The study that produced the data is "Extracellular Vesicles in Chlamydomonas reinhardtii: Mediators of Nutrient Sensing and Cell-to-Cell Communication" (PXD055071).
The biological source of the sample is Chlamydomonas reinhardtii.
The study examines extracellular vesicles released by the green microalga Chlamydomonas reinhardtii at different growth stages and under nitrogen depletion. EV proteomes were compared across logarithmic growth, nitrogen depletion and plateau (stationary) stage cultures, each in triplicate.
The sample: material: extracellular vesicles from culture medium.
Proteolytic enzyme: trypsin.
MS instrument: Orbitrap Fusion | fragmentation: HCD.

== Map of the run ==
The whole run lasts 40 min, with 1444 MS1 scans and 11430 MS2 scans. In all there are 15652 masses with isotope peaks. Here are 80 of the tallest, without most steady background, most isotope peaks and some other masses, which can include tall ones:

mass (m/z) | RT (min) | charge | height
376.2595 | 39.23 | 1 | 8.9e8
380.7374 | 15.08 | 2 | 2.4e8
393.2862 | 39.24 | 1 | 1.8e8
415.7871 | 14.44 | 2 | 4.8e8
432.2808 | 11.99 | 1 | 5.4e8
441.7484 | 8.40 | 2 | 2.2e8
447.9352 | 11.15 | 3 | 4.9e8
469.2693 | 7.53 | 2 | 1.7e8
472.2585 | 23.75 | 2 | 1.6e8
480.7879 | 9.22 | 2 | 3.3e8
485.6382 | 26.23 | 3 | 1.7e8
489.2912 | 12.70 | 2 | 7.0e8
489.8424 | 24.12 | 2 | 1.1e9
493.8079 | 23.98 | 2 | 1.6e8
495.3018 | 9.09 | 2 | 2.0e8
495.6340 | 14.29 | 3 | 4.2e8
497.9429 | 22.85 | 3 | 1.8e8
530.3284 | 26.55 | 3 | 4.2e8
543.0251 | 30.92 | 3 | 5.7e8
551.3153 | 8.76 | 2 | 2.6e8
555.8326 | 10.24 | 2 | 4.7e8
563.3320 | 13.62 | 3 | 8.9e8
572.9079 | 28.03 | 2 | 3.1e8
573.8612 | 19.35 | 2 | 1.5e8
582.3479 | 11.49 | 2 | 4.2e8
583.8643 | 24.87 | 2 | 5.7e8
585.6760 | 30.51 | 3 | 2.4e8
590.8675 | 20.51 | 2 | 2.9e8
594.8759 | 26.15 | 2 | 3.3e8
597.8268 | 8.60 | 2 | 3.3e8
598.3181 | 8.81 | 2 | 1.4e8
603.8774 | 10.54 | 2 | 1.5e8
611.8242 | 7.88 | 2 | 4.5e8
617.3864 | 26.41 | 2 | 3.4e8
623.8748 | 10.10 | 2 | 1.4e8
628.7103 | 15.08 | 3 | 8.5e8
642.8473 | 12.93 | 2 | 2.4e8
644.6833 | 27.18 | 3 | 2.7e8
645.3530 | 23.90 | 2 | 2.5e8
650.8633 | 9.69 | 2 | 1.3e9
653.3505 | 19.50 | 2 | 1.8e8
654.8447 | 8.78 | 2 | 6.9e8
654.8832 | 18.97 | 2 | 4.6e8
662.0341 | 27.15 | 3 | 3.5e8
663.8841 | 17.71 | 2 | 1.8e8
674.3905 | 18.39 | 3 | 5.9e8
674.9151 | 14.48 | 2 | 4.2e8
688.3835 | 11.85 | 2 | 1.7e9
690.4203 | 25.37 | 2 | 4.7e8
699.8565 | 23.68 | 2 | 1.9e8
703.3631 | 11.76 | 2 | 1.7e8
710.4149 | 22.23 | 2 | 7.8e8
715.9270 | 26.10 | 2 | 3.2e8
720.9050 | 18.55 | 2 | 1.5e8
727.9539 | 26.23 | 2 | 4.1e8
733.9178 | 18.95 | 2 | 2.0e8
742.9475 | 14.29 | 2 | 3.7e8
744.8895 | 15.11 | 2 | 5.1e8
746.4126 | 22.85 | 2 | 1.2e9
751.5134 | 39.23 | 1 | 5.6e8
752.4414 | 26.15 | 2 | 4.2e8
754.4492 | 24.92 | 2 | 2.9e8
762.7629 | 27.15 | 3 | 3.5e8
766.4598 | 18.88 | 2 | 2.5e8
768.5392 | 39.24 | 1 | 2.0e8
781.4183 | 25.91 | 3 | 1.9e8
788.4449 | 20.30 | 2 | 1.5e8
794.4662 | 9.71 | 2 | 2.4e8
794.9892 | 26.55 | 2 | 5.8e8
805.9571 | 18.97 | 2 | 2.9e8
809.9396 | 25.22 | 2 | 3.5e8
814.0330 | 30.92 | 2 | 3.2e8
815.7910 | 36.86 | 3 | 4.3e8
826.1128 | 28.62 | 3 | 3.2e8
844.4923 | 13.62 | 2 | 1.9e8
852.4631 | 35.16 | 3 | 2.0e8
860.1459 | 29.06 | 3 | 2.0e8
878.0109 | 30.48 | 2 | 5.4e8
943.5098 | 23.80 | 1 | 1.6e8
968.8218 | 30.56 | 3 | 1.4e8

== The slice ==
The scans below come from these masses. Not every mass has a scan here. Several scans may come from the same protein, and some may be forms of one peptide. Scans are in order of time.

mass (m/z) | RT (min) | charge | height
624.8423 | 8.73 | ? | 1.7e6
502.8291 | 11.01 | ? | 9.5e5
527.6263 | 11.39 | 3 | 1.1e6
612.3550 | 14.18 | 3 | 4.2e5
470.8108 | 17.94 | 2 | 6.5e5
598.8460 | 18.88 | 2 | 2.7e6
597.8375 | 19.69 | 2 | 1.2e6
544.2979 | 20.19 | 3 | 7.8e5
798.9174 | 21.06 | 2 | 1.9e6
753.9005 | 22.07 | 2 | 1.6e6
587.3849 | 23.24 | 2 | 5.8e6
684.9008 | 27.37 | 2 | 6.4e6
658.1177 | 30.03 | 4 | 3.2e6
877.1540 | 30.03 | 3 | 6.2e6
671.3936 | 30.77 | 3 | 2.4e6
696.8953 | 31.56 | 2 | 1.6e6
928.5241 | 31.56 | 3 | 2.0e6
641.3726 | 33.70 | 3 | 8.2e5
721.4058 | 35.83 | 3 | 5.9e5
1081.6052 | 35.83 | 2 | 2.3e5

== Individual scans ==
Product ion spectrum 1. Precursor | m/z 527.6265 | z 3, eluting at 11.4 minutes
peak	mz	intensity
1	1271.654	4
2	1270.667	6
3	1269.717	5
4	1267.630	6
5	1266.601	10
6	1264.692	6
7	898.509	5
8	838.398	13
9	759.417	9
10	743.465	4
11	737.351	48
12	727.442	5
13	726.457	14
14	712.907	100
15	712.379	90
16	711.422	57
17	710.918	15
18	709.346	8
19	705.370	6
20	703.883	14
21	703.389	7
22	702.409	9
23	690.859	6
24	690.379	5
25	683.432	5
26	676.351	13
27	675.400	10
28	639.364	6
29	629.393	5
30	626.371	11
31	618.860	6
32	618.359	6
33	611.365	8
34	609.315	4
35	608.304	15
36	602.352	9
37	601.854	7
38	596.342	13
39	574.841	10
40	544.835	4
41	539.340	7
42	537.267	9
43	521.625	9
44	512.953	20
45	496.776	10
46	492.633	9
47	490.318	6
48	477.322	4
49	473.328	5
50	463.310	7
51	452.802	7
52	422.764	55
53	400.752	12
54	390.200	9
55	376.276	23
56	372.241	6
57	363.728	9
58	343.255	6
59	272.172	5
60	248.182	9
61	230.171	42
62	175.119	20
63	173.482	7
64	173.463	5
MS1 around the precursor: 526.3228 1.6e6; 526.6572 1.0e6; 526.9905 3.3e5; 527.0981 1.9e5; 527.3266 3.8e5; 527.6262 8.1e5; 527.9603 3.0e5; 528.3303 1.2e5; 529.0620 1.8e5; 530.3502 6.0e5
Fragment annotation: 175.119 (y1), 743.465 (y4), 372.241 (y4^2), 422.764 (y5^2), 596.342 (y8^2), 390.200 (b1), 537.267 (b2), 608.304 (b3), 737.351 (b4), 838.398 (b5), 703.883 (b8^2), 629.393 (y3-NH3), 726.457 (y4-NH3), 363.728 (y4-NH3^2), 521.625 (precursor-H2O^3), 230.171 (intact tag)
Candidate: [+229.1629]-C[+57.0215]FAETPNK[+229.1629]R
Posterior probability: 0.99

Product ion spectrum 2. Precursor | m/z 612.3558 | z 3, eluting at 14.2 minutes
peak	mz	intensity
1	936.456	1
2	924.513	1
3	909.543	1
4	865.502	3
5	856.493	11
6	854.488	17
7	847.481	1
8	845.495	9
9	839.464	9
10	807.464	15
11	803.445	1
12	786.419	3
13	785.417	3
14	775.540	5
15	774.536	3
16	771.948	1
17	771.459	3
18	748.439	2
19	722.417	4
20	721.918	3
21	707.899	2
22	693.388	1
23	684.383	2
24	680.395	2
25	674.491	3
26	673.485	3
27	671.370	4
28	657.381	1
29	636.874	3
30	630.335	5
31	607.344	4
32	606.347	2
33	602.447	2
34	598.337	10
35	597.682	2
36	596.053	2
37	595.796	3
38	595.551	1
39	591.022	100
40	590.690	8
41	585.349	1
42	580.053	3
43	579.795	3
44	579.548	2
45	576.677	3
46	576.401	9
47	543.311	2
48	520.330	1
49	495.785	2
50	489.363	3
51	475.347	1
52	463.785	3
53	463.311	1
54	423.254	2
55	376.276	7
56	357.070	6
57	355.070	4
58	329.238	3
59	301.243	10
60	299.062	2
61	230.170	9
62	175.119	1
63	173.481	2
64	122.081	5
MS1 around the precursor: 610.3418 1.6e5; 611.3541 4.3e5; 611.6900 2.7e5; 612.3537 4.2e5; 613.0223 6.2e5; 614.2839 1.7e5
Fragment annotation: 376.276 (y1), 475.347 (y2), 576.401 (y3), 748.439 (y5), 845.495 (y6), 423.254 (y6^2), 636.874 (y10^2), 680.395 (y11^2), 329.238 (b1), 495.785 (b7^2), 630.335 (b10^2), 657.381 (b5-CH4SO), 301.243 (a1), 591.022 (precursor-CH4SO^3), 606.347 (precursor-H2O^3), 230.170 (intact tag)
Candidate: [+229.1629]-VM[+15.9949]SGTLRPGDTVK[+229.1629]
Posterior probability: 0.99

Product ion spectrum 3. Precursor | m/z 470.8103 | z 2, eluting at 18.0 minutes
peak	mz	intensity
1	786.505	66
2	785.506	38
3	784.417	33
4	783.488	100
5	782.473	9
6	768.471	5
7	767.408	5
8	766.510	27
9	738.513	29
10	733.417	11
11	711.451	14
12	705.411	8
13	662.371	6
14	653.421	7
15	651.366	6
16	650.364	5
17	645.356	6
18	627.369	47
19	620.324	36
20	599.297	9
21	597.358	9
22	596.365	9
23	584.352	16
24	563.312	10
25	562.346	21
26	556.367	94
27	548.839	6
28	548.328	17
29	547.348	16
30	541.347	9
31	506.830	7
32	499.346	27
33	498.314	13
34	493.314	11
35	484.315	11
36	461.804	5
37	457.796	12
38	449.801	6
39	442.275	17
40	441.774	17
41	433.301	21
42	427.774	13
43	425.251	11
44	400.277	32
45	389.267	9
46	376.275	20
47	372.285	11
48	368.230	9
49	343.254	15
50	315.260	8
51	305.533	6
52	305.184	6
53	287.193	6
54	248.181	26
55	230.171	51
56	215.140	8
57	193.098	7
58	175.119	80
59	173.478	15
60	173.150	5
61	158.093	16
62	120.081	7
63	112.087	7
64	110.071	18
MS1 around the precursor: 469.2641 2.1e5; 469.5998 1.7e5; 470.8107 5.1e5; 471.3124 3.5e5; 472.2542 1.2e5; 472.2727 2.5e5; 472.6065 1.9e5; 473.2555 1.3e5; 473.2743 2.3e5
Fragment annotation: 175.119 (y1), 442.275 (y4), 541.347 (y5), 287.193 (b1), 400.277 (b2), 499.346 (b3), 556.367 (b4), 653.421 (b5), 766.510 (b6), 158.093 (y1-NH3), 368.230 (y3-NH3), 425.251 (y4-NH3), 372.285 (a2), 738.513 (a6), 461.804 (precursor-H2O^2), 112.087 (imm R-NH3), 230.171 (intact tag)
Candidate: [+229.1629]-GLVGPLR
Posterior probability: 0.98

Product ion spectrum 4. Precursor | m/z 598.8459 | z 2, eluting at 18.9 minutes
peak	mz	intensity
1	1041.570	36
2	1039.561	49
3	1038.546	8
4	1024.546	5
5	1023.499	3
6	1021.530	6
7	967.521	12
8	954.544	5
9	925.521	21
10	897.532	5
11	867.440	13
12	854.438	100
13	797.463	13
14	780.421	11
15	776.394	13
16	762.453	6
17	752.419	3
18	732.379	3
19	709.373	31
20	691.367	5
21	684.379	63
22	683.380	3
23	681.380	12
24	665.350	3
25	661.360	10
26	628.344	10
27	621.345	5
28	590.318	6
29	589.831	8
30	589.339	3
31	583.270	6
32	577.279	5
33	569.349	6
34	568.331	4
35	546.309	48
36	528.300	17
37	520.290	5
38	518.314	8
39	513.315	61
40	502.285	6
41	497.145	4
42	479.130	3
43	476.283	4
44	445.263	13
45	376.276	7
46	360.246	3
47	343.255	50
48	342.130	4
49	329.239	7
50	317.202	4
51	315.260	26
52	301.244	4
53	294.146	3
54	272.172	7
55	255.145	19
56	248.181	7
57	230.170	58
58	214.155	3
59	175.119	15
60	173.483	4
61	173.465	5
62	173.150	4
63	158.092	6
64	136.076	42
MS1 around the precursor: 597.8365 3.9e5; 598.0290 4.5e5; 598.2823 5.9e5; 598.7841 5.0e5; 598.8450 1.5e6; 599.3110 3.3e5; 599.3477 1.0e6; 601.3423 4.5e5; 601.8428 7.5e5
Fragment annotation: 175.119 (y1), 272.172 (y2), 513.315 (y4), 628.344 (y5), 854.438 (y7), 343.255 (b1), 569.349 (b3), 684.379 (b4), 797.463 (b5), 925.521 (b6), 158.092 (y1-NH3), 255.145 (y2-NH3), 315.260 (a1), 897.532 (a6), 342.130 (PED internal), 583.270 (PEDLQ internal), 230.170 (intact tag)
Candidate: [+229.1629]-LPEDLQPR
Posterior probability: 0.98

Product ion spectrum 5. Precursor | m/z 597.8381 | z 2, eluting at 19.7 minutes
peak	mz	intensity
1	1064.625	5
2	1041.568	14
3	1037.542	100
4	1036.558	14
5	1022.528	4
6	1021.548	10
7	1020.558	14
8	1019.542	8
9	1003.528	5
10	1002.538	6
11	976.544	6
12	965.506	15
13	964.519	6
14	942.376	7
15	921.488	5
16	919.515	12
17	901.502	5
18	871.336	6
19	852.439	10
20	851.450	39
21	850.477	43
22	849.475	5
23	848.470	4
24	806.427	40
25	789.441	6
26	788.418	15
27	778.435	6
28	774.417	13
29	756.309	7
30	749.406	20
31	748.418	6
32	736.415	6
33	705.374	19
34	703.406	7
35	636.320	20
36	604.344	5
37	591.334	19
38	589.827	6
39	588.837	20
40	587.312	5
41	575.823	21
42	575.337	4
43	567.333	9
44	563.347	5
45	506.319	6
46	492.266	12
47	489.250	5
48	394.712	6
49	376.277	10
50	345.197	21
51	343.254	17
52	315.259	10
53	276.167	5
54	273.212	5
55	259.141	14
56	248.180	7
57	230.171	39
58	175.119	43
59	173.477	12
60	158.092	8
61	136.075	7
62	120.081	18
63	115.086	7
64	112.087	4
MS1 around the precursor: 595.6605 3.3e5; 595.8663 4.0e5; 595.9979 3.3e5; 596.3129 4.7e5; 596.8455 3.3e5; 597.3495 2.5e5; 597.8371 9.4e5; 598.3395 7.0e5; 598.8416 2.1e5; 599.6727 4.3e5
Fragment annotation: 175.119 (y1), 276.167 (y2), 604.344 (y5), 703.406 (y6), 850.477 (y7), 345.197 (b1), 492.266 (b2), 591.334 (b3), 705.374 (b4), 806.427 (b5), 919.515 (b6), 1020.558 (b7), 158.092 (y1-NH3), 259.141 (y2-NH3), 587.312 (y5-NH3), 788.418 (b5-H2O), 901.502 (b6-H2O), 1002.538 (b7-H2O), 1003.528 (b7-NH3), 563.347 (a3), 778.435 (a5), 588.837 (precursor-H2O^2), 112.087 (imm R-NH3), 120.081 (imm F), 230.171 (intact tag)
Candidate: [+229.1629]-DFVNTLTR
Posterior probability: 0.99

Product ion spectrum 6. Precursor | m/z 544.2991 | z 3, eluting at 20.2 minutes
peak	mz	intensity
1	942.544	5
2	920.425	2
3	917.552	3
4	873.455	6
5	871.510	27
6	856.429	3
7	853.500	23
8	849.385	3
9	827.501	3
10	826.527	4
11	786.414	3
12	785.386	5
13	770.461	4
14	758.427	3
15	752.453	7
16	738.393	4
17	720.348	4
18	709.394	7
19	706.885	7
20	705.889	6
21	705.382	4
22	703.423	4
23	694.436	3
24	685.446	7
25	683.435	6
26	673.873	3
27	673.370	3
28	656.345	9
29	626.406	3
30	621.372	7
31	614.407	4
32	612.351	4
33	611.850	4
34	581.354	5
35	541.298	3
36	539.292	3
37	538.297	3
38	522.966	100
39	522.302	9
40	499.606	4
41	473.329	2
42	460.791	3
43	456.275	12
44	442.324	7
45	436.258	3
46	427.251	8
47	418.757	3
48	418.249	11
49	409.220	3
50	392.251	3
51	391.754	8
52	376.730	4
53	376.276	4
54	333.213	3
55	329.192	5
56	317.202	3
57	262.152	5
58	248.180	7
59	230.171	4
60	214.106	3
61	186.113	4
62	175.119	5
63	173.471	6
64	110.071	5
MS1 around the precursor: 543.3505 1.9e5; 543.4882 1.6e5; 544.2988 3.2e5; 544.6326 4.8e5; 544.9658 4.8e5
Fragment annotation: 175.119 (y1), 329.192 (y3), 391.754 (y7^2), 456.275 (y8^2), 720.348 (b4), 849.385 (b5), 920.425 (b6), 581.354 (y5-NH3), 694.436 (y6-NH3), 656.345 (b4-CH4SO), 785.386 (b5-CH4SO), 856.429 (b6-CH4SO), 317.202 (a1), 522.966 (precursor-CH4SO^3), 538.297 (precursor-H2O^3), 230.171 (intact tag)
Candidate: [+229.1629]-DM[+15.9949]LDEALLRPGR
Posterior probability: 0.90

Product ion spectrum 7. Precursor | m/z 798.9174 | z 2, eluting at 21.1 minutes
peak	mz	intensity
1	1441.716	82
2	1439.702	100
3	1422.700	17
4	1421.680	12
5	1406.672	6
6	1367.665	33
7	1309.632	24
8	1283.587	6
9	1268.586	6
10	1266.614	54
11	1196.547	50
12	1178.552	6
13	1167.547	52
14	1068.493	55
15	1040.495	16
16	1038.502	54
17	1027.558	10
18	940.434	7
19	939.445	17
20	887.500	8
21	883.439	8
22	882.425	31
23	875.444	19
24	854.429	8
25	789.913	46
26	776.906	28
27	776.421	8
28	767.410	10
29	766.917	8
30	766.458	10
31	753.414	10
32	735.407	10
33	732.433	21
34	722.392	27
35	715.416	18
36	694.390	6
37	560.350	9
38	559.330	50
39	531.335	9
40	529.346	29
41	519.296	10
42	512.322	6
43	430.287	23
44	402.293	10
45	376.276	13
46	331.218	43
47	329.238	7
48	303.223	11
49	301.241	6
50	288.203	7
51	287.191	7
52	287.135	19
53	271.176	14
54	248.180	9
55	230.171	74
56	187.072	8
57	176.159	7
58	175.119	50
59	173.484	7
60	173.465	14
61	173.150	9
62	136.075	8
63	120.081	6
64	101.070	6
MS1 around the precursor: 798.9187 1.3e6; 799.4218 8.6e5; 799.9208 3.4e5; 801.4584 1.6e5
Fragment annotation: 175.119 (y1), 288.203 (y2), 529.346 (y4), 715.416 (y6), 875.444 (y7), 1038.502 (y8), 1167.547 (y9), 1266.614 (y10), 331.218 (b1), 430.287 (b2), 559.330 (b3), 722.392 (b4), 882.425 (b5), 939.445 (b6), 1068.493 (b7), 1196.547 (b8), 1309.632 (b9), 271.176 (y2-NH3), 512.322 (y4-NH3), 303.223 (a1), 402.293 (a2), 531.335 (a3), 854.429 (a5), 1040.495 (a7), 789.913 (precursor-H2O^2), 187.072 (GE internal), 101.070 (imm Q), 136.075 (imm Y), 230.171 (intact tag)
Candidate: [+229.1629]-TVEYC[+57.0215]GEQLLR
Posterior probability: 0.99

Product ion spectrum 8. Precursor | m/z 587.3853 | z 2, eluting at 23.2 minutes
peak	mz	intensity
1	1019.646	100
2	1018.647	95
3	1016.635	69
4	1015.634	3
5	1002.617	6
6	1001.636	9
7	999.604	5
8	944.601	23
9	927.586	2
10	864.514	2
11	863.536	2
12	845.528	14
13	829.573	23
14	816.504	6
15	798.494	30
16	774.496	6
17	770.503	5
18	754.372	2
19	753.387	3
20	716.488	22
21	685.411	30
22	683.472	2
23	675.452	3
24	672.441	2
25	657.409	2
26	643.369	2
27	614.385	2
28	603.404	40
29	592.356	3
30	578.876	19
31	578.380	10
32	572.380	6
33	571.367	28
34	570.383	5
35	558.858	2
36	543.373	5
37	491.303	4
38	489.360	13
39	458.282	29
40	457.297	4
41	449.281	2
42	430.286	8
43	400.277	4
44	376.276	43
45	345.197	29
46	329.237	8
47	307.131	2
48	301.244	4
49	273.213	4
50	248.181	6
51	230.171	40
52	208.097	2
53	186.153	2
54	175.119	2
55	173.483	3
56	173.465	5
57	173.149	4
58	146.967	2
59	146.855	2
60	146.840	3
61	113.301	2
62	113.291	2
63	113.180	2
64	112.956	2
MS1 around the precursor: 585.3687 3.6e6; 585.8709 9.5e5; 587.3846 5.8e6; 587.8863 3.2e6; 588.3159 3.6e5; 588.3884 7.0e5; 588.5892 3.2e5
Fragment annotation: 376.276 (y1), 491.303 (y2), 774.496 (y5), 845.528 (y6), 329.237 (b1), 400.277 (b2), 457.297 (b3), 570.383 (b4), 683.472 (b5), 798.494 (b6), 301.244 (a1), 770.503 (a6), 578.380 (precursor-H2O^2), 578.876 (precursor-NH3^2), 230.171 (intact tag)
Candidate: [+229.1629]-VAGILDK[+229.1629]
Posterior probability: 0.70

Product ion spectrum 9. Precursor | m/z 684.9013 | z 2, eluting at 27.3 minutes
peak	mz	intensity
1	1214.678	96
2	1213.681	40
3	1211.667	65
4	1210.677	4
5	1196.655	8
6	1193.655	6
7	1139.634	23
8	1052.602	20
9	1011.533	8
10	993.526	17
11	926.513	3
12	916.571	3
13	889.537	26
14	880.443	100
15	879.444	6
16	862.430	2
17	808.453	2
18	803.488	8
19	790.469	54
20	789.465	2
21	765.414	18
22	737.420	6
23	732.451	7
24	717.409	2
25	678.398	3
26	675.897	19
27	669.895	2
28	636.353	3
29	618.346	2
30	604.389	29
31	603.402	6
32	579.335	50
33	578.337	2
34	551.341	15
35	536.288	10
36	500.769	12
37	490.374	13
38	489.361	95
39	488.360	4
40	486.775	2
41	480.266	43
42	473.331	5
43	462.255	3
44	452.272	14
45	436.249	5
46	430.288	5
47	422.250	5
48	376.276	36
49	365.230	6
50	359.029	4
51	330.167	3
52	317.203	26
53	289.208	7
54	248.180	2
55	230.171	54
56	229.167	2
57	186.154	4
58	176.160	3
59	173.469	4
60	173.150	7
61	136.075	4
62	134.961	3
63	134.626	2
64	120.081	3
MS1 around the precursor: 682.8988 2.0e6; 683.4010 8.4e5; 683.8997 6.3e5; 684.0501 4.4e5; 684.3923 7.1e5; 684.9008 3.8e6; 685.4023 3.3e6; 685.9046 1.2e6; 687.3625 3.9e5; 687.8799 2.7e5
Fragment annotation: 376.276 (y1), 489.361 (y2), 604.389 (y3), 790.469 (y4), 889.537 (y5), 1052.602 (y6), 317.203 (b1), 480.266 (b2), 579.335 (b3), 765.414 (b4), 880.443 (b5), 993.526 (b6), 462.255 (b2-H2O), 862.430 (b5-H2O), 289.208 (a1), 452.272 (a2), 551.341 (a3), 737.420 (a4), 675.897 (precursor-H2O^2), 136.075 (imm Y), 230.171 (intact tag)
Candidate: [+229.1629]-SYVWDLK[+229.1629]
Posterior probability: 0.99

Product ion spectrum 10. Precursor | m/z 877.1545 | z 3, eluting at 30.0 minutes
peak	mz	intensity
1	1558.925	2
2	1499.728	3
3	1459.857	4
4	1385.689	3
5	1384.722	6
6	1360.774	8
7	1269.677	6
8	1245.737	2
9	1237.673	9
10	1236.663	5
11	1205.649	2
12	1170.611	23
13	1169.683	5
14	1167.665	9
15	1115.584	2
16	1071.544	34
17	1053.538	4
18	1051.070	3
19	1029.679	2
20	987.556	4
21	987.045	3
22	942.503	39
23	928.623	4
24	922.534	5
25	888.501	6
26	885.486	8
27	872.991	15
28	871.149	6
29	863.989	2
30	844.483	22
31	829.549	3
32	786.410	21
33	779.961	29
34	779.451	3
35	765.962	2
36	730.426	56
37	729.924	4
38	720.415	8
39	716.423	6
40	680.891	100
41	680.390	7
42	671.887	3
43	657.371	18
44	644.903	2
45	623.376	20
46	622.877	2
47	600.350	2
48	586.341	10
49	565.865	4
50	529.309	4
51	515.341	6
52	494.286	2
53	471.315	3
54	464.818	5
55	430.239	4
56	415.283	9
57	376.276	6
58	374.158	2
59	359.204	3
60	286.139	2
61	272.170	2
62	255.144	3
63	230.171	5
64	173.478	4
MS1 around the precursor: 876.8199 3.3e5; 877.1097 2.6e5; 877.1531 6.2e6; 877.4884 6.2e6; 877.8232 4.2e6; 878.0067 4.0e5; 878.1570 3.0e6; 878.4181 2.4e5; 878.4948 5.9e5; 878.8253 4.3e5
Fragment annotation: 272.170 (y2), 359.204 (y3), 430.239 (y4), 529.309 (y5), 600.350 (y6), 657.371 (y7), 786.410 (y8), 885.486 (y9), 942.503 (y10), 1071.544 (y11), 1170.611 (y12), 1269.677 (y13), 1384.722 (y14), 1499.728 (y15), 829.549 (b3), 415.283 (b3^2), 928.623 (b4), 464.818 (b4^2), 1029.679 (b5), 515.341 (b5^2), 565.865 (b6^2), 1245.737 (b7), 623.376 (b7^2), 1360.774 (b8), 680.891 (b8^2), 1459.857 (b9), 730.426 (b9^2), 1558.925 (b10), 779.961 (b10^2), 844.483 (b11^2), 872.991 (b12^2), 922.534 (b13^2), 987.045 (b14^2), 1051.070 (b16^2), 255.144 (y2-NH3), 1053.538 (y11-H2O), 671.887 (b8-H2O^2), 863.989 (b12-H2O^2), 871.149 (precursor-H2O^3), 286.139 (VEG internal), 230.171 (intact tag)
Candidate: [+229.1629]-K[+229.1629]LEVTTDDVVEGVEGAVASPR
Posterior probability: 0.99

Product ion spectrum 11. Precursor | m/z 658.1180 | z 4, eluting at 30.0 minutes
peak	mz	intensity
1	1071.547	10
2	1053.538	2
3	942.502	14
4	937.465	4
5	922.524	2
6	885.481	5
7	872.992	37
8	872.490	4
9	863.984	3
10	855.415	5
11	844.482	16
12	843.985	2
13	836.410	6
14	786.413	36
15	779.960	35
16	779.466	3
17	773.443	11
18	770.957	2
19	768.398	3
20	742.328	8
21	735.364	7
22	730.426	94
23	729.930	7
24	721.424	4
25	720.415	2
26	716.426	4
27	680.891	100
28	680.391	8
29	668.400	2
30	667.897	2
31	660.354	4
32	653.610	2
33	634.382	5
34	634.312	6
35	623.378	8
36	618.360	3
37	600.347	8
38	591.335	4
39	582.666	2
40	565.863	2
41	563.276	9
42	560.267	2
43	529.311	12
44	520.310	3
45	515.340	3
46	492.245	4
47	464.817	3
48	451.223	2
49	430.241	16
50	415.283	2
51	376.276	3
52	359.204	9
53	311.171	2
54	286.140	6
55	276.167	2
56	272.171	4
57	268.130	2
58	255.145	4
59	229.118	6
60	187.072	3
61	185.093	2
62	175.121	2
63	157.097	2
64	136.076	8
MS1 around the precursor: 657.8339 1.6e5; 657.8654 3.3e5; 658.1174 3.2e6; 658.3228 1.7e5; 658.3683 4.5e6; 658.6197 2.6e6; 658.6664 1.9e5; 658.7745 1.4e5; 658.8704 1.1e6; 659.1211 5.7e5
Same neutral mass as scan 10, at another charge and at about the same time. The peaks in common include scan 10's y3, y4, y5, y6, y8, y9, y10 and y11.
Fragment annotation: 175.121 (y1), 272.171 (y2), 359.204 (y3), 430.241 (y4), 529.311 (y5), 600.347 (y6), 786.413 (y8), 885.481 (y9), 942.502 (y10), 1071.547 (y11), 415.283 (b3^2), 464.817 (b4^2), 515.340 (b5^2), 565.863 (b6^2), 623.378 (b7^2), 680.891 (b8^2), 730.426 (b9^2), 779.960 (b10^2), 844.482 (b11^2), 872.992 (b12^2), 922.524 (b13^2), 255.145 (y2-NH3), 768.398 (y8-H2O), 1053.538 (y11-H2O), 721.424 (b9-H2O^2), 770.957 (b10-H2O^2), 863.984 (b12-H2O^2), 653.610 (precursor-H2O^4), 157.097 (GV internal), 185.093 (SP internal), 187.072 (EG internal), 229.118 (EV internal), 268.130 (VEG-H2O internal), 286.140 (VEG internal)
Candidate: [+229.1629]-K[+229.1629]LEVTTDDVVEGVEGAVASPR
Posterior probability: 0.99

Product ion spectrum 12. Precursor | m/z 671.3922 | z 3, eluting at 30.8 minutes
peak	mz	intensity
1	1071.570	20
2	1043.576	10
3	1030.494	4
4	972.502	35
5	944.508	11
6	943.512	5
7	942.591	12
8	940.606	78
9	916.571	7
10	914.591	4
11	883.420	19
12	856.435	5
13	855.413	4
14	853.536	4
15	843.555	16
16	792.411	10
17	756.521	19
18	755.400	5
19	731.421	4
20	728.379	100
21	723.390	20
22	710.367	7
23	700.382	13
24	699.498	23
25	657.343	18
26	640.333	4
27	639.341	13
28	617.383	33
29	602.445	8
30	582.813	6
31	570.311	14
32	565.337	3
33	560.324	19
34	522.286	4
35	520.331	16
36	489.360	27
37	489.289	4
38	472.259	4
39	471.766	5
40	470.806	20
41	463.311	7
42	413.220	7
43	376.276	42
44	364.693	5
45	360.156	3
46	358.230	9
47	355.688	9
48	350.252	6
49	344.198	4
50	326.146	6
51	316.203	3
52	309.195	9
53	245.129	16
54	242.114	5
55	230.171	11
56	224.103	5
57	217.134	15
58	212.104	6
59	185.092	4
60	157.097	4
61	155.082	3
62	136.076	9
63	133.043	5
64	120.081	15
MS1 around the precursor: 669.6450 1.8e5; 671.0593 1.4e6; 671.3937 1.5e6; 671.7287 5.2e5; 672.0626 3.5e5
Fragment annotation: 376.276 (y1), 489.360 (y2), 602.445 (y3), 699.498 (y4), 350.252 (y4^2), 756.521 (y5), 843.555 (y6), 940.606 (y7), 470.806 (y7^2), 358.230 (b2), 570.311 (b4), 657.343 (b5), 728.379 (b6), 972.502 (b8), 1071.570 (b9), 710.367 (b6-H2O), 700.382 (a6), 944.508 (a8), 1043.576 (a9), 155.082 (GP internal), 157.097 (PS-CO internal), 185.092 (PS internal), 217.134 (PF-CO internal), 224.103 (PSG-H2O internal), 242.114 (PSG internal), 245.129 (PF internal), 344.198 (PFV internal), 565.337 (PSGPLL internal), 120.081 (imm F), 230.171 (intact tag)
Candidate: [+229.1629]-GAPDSAPFVPSGPLLK[+229.1629] selected as M+1
Posterior probability: 0.99

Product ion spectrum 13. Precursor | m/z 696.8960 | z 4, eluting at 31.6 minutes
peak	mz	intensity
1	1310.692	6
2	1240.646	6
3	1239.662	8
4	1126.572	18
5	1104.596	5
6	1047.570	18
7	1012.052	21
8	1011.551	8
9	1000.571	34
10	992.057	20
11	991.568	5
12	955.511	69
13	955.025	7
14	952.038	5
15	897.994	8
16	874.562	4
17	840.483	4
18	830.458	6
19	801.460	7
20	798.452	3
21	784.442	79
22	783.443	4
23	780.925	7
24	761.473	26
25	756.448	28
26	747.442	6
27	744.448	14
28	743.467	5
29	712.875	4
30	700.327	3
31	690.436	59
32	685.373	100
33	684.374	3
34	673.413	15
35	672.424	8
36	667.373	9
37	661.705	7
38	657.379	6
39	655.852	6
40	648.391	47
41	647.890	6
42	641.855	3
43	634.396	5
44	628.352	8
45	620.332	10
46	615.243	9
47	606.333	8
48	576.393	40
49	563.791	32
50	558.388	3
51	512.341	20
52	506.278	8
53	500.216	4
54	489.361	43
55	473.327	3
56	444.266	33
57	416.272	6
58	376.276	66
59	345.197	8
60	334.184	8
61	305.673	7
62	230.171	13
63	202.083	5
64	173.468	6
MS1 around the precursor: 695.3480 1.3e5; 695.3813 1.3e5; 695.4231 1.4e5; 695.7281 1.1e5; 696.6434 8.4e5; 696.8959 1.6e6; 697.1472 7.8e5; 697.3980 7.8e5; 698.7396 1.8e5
Fragment annotation: 376.276 (y1), 489.361 (y2), 576.393 (y3), 690.436 (y4), 761.473 (y5), 874.562 (y6), 952.038 (y13^2), 1000.571 (y14^2), 345.197 (b1), 444.266 (b2), 628.352 (b4), 685.373 (b5), 784.442 (b6), 648.391 (b9^2), 747.442 (b11^2), 840.483 (b12^2), 897.994 (b13^2), 955.511 (b14^2), 1012.052 (b15^2), 1047.570 (b16^2), 558.388 (y3-H2O), 672.424 (y4-H2O), 673.413 (y4-NH3), 743.467 (y5-H2O), 744.448 (y5-NH3), 991.568 (y14-H2O^2), 992.057 (y14-NH3^2), 416.272 (a2), 657.379 (a5), 756.448 (a6), 202.083 (NS internal), 500.216 (PTWD internal), 512.341 (PGK[+229.1629] internal), 615.243 (PTWDD internal), 230.171 (intact tag)
Candidate: [+229.1629]-DVPSGVPGK[+229.1629]PTWDDLANSLK[+229.1629] selected as M+1
Posterior probability: 0.99

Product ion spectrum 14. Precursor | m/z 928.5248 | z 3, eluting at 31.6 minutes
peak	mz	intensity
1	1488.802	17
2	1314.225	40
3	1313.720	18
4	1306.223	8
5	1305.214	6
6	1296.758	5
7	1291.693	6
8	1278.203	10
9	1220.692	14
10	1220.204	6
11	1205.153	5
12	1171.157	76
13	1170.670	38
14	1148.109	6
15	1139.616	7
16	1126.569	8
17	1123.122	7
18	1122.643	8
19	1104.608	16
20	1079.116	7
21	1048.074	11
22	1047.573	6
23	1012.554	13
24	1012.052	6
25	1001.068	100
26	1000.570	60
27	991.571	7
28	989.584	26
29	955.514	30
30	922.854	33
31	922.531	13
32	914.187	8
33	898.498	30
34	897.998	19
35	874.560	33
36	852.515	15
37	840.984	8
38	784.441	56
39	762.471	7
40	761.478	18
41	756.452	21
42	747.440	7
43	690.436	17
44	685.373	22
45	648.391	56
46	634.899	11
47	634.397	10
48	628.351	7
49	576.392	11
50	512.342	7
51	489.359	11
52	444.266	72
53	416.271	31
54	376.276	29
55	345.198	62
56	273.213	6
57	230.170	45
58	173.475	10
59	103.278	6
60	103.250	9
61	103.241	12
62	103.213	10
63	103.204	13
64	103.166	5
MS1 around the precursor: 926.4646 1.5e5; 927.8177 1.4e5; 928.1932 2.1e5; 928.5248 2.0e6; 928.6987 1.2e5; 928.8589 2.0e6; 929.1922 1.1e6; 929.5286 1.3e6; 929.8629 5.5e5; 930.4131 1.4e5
Fragment annotation: 376.276 (y1), 489.359 (y2), 576.392 (y3), 690.436 (y4), 761.478 (y5), 874.560 (y6), 989.584 (y7), 1104.608 (y8), 1488.802 (y11), 1000.570 (y14^2), 1170.670 (y18^2), 1220.204 (y19^2), 345.198 (b1), 444.266 (b2), 628.351 (b4), 685.373 (b5), 784.441 (b6), 648.391 (b9^2), 747.440 (b11^2), 897.998 (b13^2), 955.514 (b14^2), 1012.052 (b15^2), 1047.573 (b16^2), 1148.109 (b18^2), 991.571 (y14-H2O^2), 416.271 (a2), 922.531 (precursor-H2O^3), 922.854 (precursor-NH3^3), 512.342 (PGK[+229.1629] internal), 230.170 (intact tag), 898.498 (b13^2 13C), 1001.068 (y14^2 13C), 1012.554 (b15^2 13C), 1048.074 (b16^2 13C)
Candidate: [+229.1629]-DVPSGVPGK[+229.1629]PTWDDLANSLK[+229.1629]
Posterior probability: 0.99

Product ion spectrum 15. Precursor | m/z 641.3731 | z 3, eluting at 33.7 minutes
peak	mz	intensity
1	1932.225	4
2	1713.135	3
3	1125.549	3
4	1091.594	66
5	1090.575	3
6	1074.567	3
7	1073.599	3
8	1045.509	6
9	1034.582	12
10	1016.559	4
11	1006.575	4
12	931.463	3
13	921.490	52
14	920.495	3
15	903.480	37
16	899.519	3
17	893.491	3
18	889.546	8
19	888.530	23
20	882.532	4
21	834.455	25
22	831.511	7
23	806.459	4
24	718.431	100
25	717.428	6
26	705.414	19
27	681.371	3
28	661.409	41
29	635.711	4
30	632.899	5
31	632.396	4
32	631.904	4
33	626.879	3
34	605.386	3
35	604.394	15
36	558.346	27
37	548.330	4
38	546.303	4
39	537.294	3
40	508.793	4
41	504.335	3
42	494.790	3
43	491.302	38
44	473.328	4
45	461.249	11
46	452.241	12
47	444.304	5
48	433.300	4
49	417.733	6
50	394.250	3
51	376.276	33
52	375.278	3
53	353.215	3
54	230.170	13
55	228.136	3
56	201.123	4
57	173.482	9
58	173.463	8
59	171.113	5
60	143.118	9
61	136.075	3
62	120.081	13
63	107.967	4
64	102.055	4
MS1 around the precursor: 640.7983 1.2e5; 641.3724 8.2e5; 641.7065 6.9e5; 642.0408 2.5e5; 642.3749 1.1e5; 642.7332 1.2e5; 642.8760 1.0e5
Fragment annotation: 376.276 (y1), 491.302 (y2), 604.394 (y3), 661.409 (y4), 718.431 (y5), 831.511 (y6), 888.530 (y7), 444.304 (b2), 558.346 (b3), 705.414 (b4), 834.455 (b5), 921.490 (b6), 1034.582 (b7), 1091.594 (b8), 903.480 (b6-H2O), 1016.559 (b7-H2O), 1074.567 (b8-NH3), 806.459 (a5), 893.491 (a6), 1006.575 (a7), 143.118 (LG-CO internal), 171.113 (LG internal), 201.123 (SL internal), 228.136 (IN internal), 102.055 (imm E), 120.081 (imm F), 230.170 (intact tag)
Candidate: [+229.1629]-TINFESLGIGGLDK[+229.1629]
Posterior probability: 0.99

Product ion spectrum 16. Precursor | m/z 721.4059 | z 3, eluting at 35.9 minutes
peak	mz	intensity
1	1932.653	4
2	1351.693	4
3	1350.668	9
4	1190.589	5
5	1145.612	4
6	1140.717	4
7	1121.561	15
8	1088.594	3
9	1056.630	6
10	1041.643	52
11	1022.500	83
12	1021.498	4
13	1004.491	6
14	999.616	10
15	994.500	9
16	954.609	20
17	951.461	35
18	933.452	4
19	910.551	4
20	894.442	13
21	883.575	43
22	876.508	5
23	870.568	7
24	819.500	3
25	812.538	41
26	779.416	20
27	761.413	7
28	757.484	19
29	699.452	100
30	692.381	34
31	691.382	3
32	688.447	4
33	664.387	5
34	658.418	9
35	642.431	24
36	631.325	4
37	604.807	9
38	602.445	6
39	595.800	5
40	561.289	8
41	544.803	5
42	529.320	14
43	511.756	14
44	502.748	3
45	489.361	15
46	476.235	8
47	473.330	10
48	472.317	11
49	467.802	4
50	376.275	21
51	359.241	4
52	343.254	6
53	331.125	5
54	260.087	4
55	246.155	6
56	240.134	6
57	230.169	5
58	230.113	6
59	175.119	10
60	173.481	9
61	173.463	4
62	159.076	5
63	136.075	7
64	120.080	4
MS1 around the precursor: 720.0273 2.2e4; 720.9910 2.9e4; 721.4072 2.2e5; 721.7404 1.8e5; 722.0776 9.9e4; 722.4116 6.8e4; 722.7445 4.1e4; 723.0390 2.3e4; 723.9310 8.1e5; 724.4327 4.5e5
Fragment annotation: 175.119 (y1), 246.155 (y2), 359.241 (y3), 642.431 (y6), 699.452 (y7), 812.538 (y8), 883.575 (y9), 954.609 (y10), 1041.643 (y11), 1140.717 (y12), 529.320 (b3), 692.381 (b4), 779.416 (b5), 894.442 (b6), 951.461 (b7), 1022.500 (b8), 1121.561 (b9), 1350.668 (b12), 761.413 (b5-H2O), 933.452 (b7-H2O), 1004.491 (b8-H2O), 1190.589 (b10-H2O), 664.387 (a4), 994.500 (a8), 159.076 (SA internal), 230.113 (SAA internal), 260.087 (SN[+0.9840]G internal), 331.125 (SN[+0.9840]GA internal), 136.075 (imm Y), 230.169 (intact tag)
Candidate: [+229.1629]-EIGYSN[+0.9840]GAVSAALGGLLLAR
Posterior probability: 0.99

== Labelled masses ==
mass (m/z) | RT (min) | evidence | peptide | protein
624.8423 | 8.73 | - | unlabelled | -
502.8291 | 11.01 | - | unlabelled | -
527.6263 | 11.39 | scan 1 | [+229.1629]-C[+57.0215]FAETPNK[+229.1629]R | Elongation factor Tu, chloroplastic (A8JCA8)
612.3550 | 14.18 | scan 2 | [+229.1629]-VM[+15.9949]SGTLRPGDTVK[+229.1629] | Elongation factor Tu, chloroplastic (A8JCA8)
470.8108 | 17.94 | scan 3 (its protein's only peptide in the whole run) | [+229.1629]-GLVGPLR | Uncharacterized protein (A0A2K3D8R8) (rests on one peptide)
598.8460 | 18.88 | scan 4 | [+229.1629]-LPEDLQPR | Guanine nucleotide-binding protein subunit beta-like protein (A0A2K3D224)
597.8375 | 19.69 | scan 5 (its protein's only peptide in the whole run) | [+229.1629]-DFVNTLTR | Dolichyl-diphosphooligosaccharide--protein glycosyltransferase 48 kDa subunit (A0A2K3CXI7) (rests on one peptide)
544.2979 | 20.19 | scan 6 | [+229.1629]-DM[+15.9949]LDEALLRPGR | Vesicle-fusing ATPase (A8I175)
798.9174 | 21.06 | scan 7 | [+229.1629]-TVEYC[+57.0215]GEQLLR | Guanine nucleotide-binding protein subunit beta-like protein (A0A2K3D224)
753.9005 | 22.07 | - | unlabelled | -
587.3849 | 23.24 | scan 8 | [+229.1629]-VAGILDK[+229.1629] (uncertain) | Vesicle-fusing ATPase (A8I175), if the peptide is right
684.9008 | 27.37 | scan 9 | [+229.1629]-SYVWDLK[+229.1629] | Hydroxyproline-rich glycoprotein (A0A2K3E152)
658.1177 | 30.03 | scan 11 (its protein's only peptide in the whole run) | [+229.1629]-K[+229.1629]LEVTTDDVVEGVEGAVASPR | EF-hand domain-containing protein (A8J6L6) (rests on one peptide)
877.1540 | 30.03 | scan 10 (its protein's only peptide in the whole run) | [+229.1629]-K[+229.1629]LEVTTDDVVEGVEGAVASPR | EF-hand domain-containing protein (A8J6L6) (rests on one peptide)
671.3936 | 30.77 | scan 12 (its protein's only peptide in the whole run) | [+229.1629]-GAPDSAPFVPSGPLLK[+229.1629] selected as M+1 | Peptidase S8/S53 domain-containing protein (A0A2K3DFC3) (rests on one peptide)
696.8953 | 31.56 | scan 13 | [+229.1629]-DVPSGVPGK[+229.1629]PTWDDLANSLK[+229.1629] selected as M+1 | Hydroxyproline-rich glycoprotein (A0A2K3E152)
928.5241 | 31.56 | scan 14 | [+229.1629]-DVPSGVPGK[+229.1629]PTWDDLANSLK[+229.1629] | Hydroxyproline-rich glycoprotein (A0A2K3E152)
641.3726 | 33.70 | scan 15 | [+229.1629]-TINFESLGIGGLDK[+229.1629] | Vesicle-fusing ATPase (A8I175)
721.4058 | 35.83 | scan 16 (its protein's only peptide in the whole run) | [+229.1629]-EIGYSN[+0.9840]GAVSAALGGLLLAR | Uncharacterized protein (A0A2K3DL49) (rests on one peptide)
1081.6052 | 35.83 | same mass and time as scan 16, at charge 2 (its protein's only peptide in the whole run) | [+229.1629]-EIGYSN[+0.9840]GAVSAALGGLLLAR | Uncharacterized protein (A0A2K3DL49) (rests on one peptide)

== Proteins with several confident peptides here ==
- Scans 1 and 2: 2 peptides of Elongation factor Tu, chloroplastic (CHLRE_17g737250v5, A8JCA8). These scans cover residues 513-525 and 691-699 of its 989 residues.
- Scans 4 and 7: 2 peptides of Guanine nucleotide-binding protein subunit beta-like protein (CHLRE_12g495650v5, A0A2K3D224). These scans cover residues 162-169 and 240-250 of its 700 residues.
- Scans 6 and 15: 2 peptides of Vesicle-fusing ATPase (CHLRE_10g461250v5, A8I175). These scans cover residues 194-207 and 359-370 of its 719 residues. Scan 8 may belong here too.
- Scans 9, 13 and 14: 2 peptides of Hydroxyproline-rich glycoprotein (CHLRE_02g089450v5, A0A2K3E152). These scans cover residues 54-80 of its 380 residues.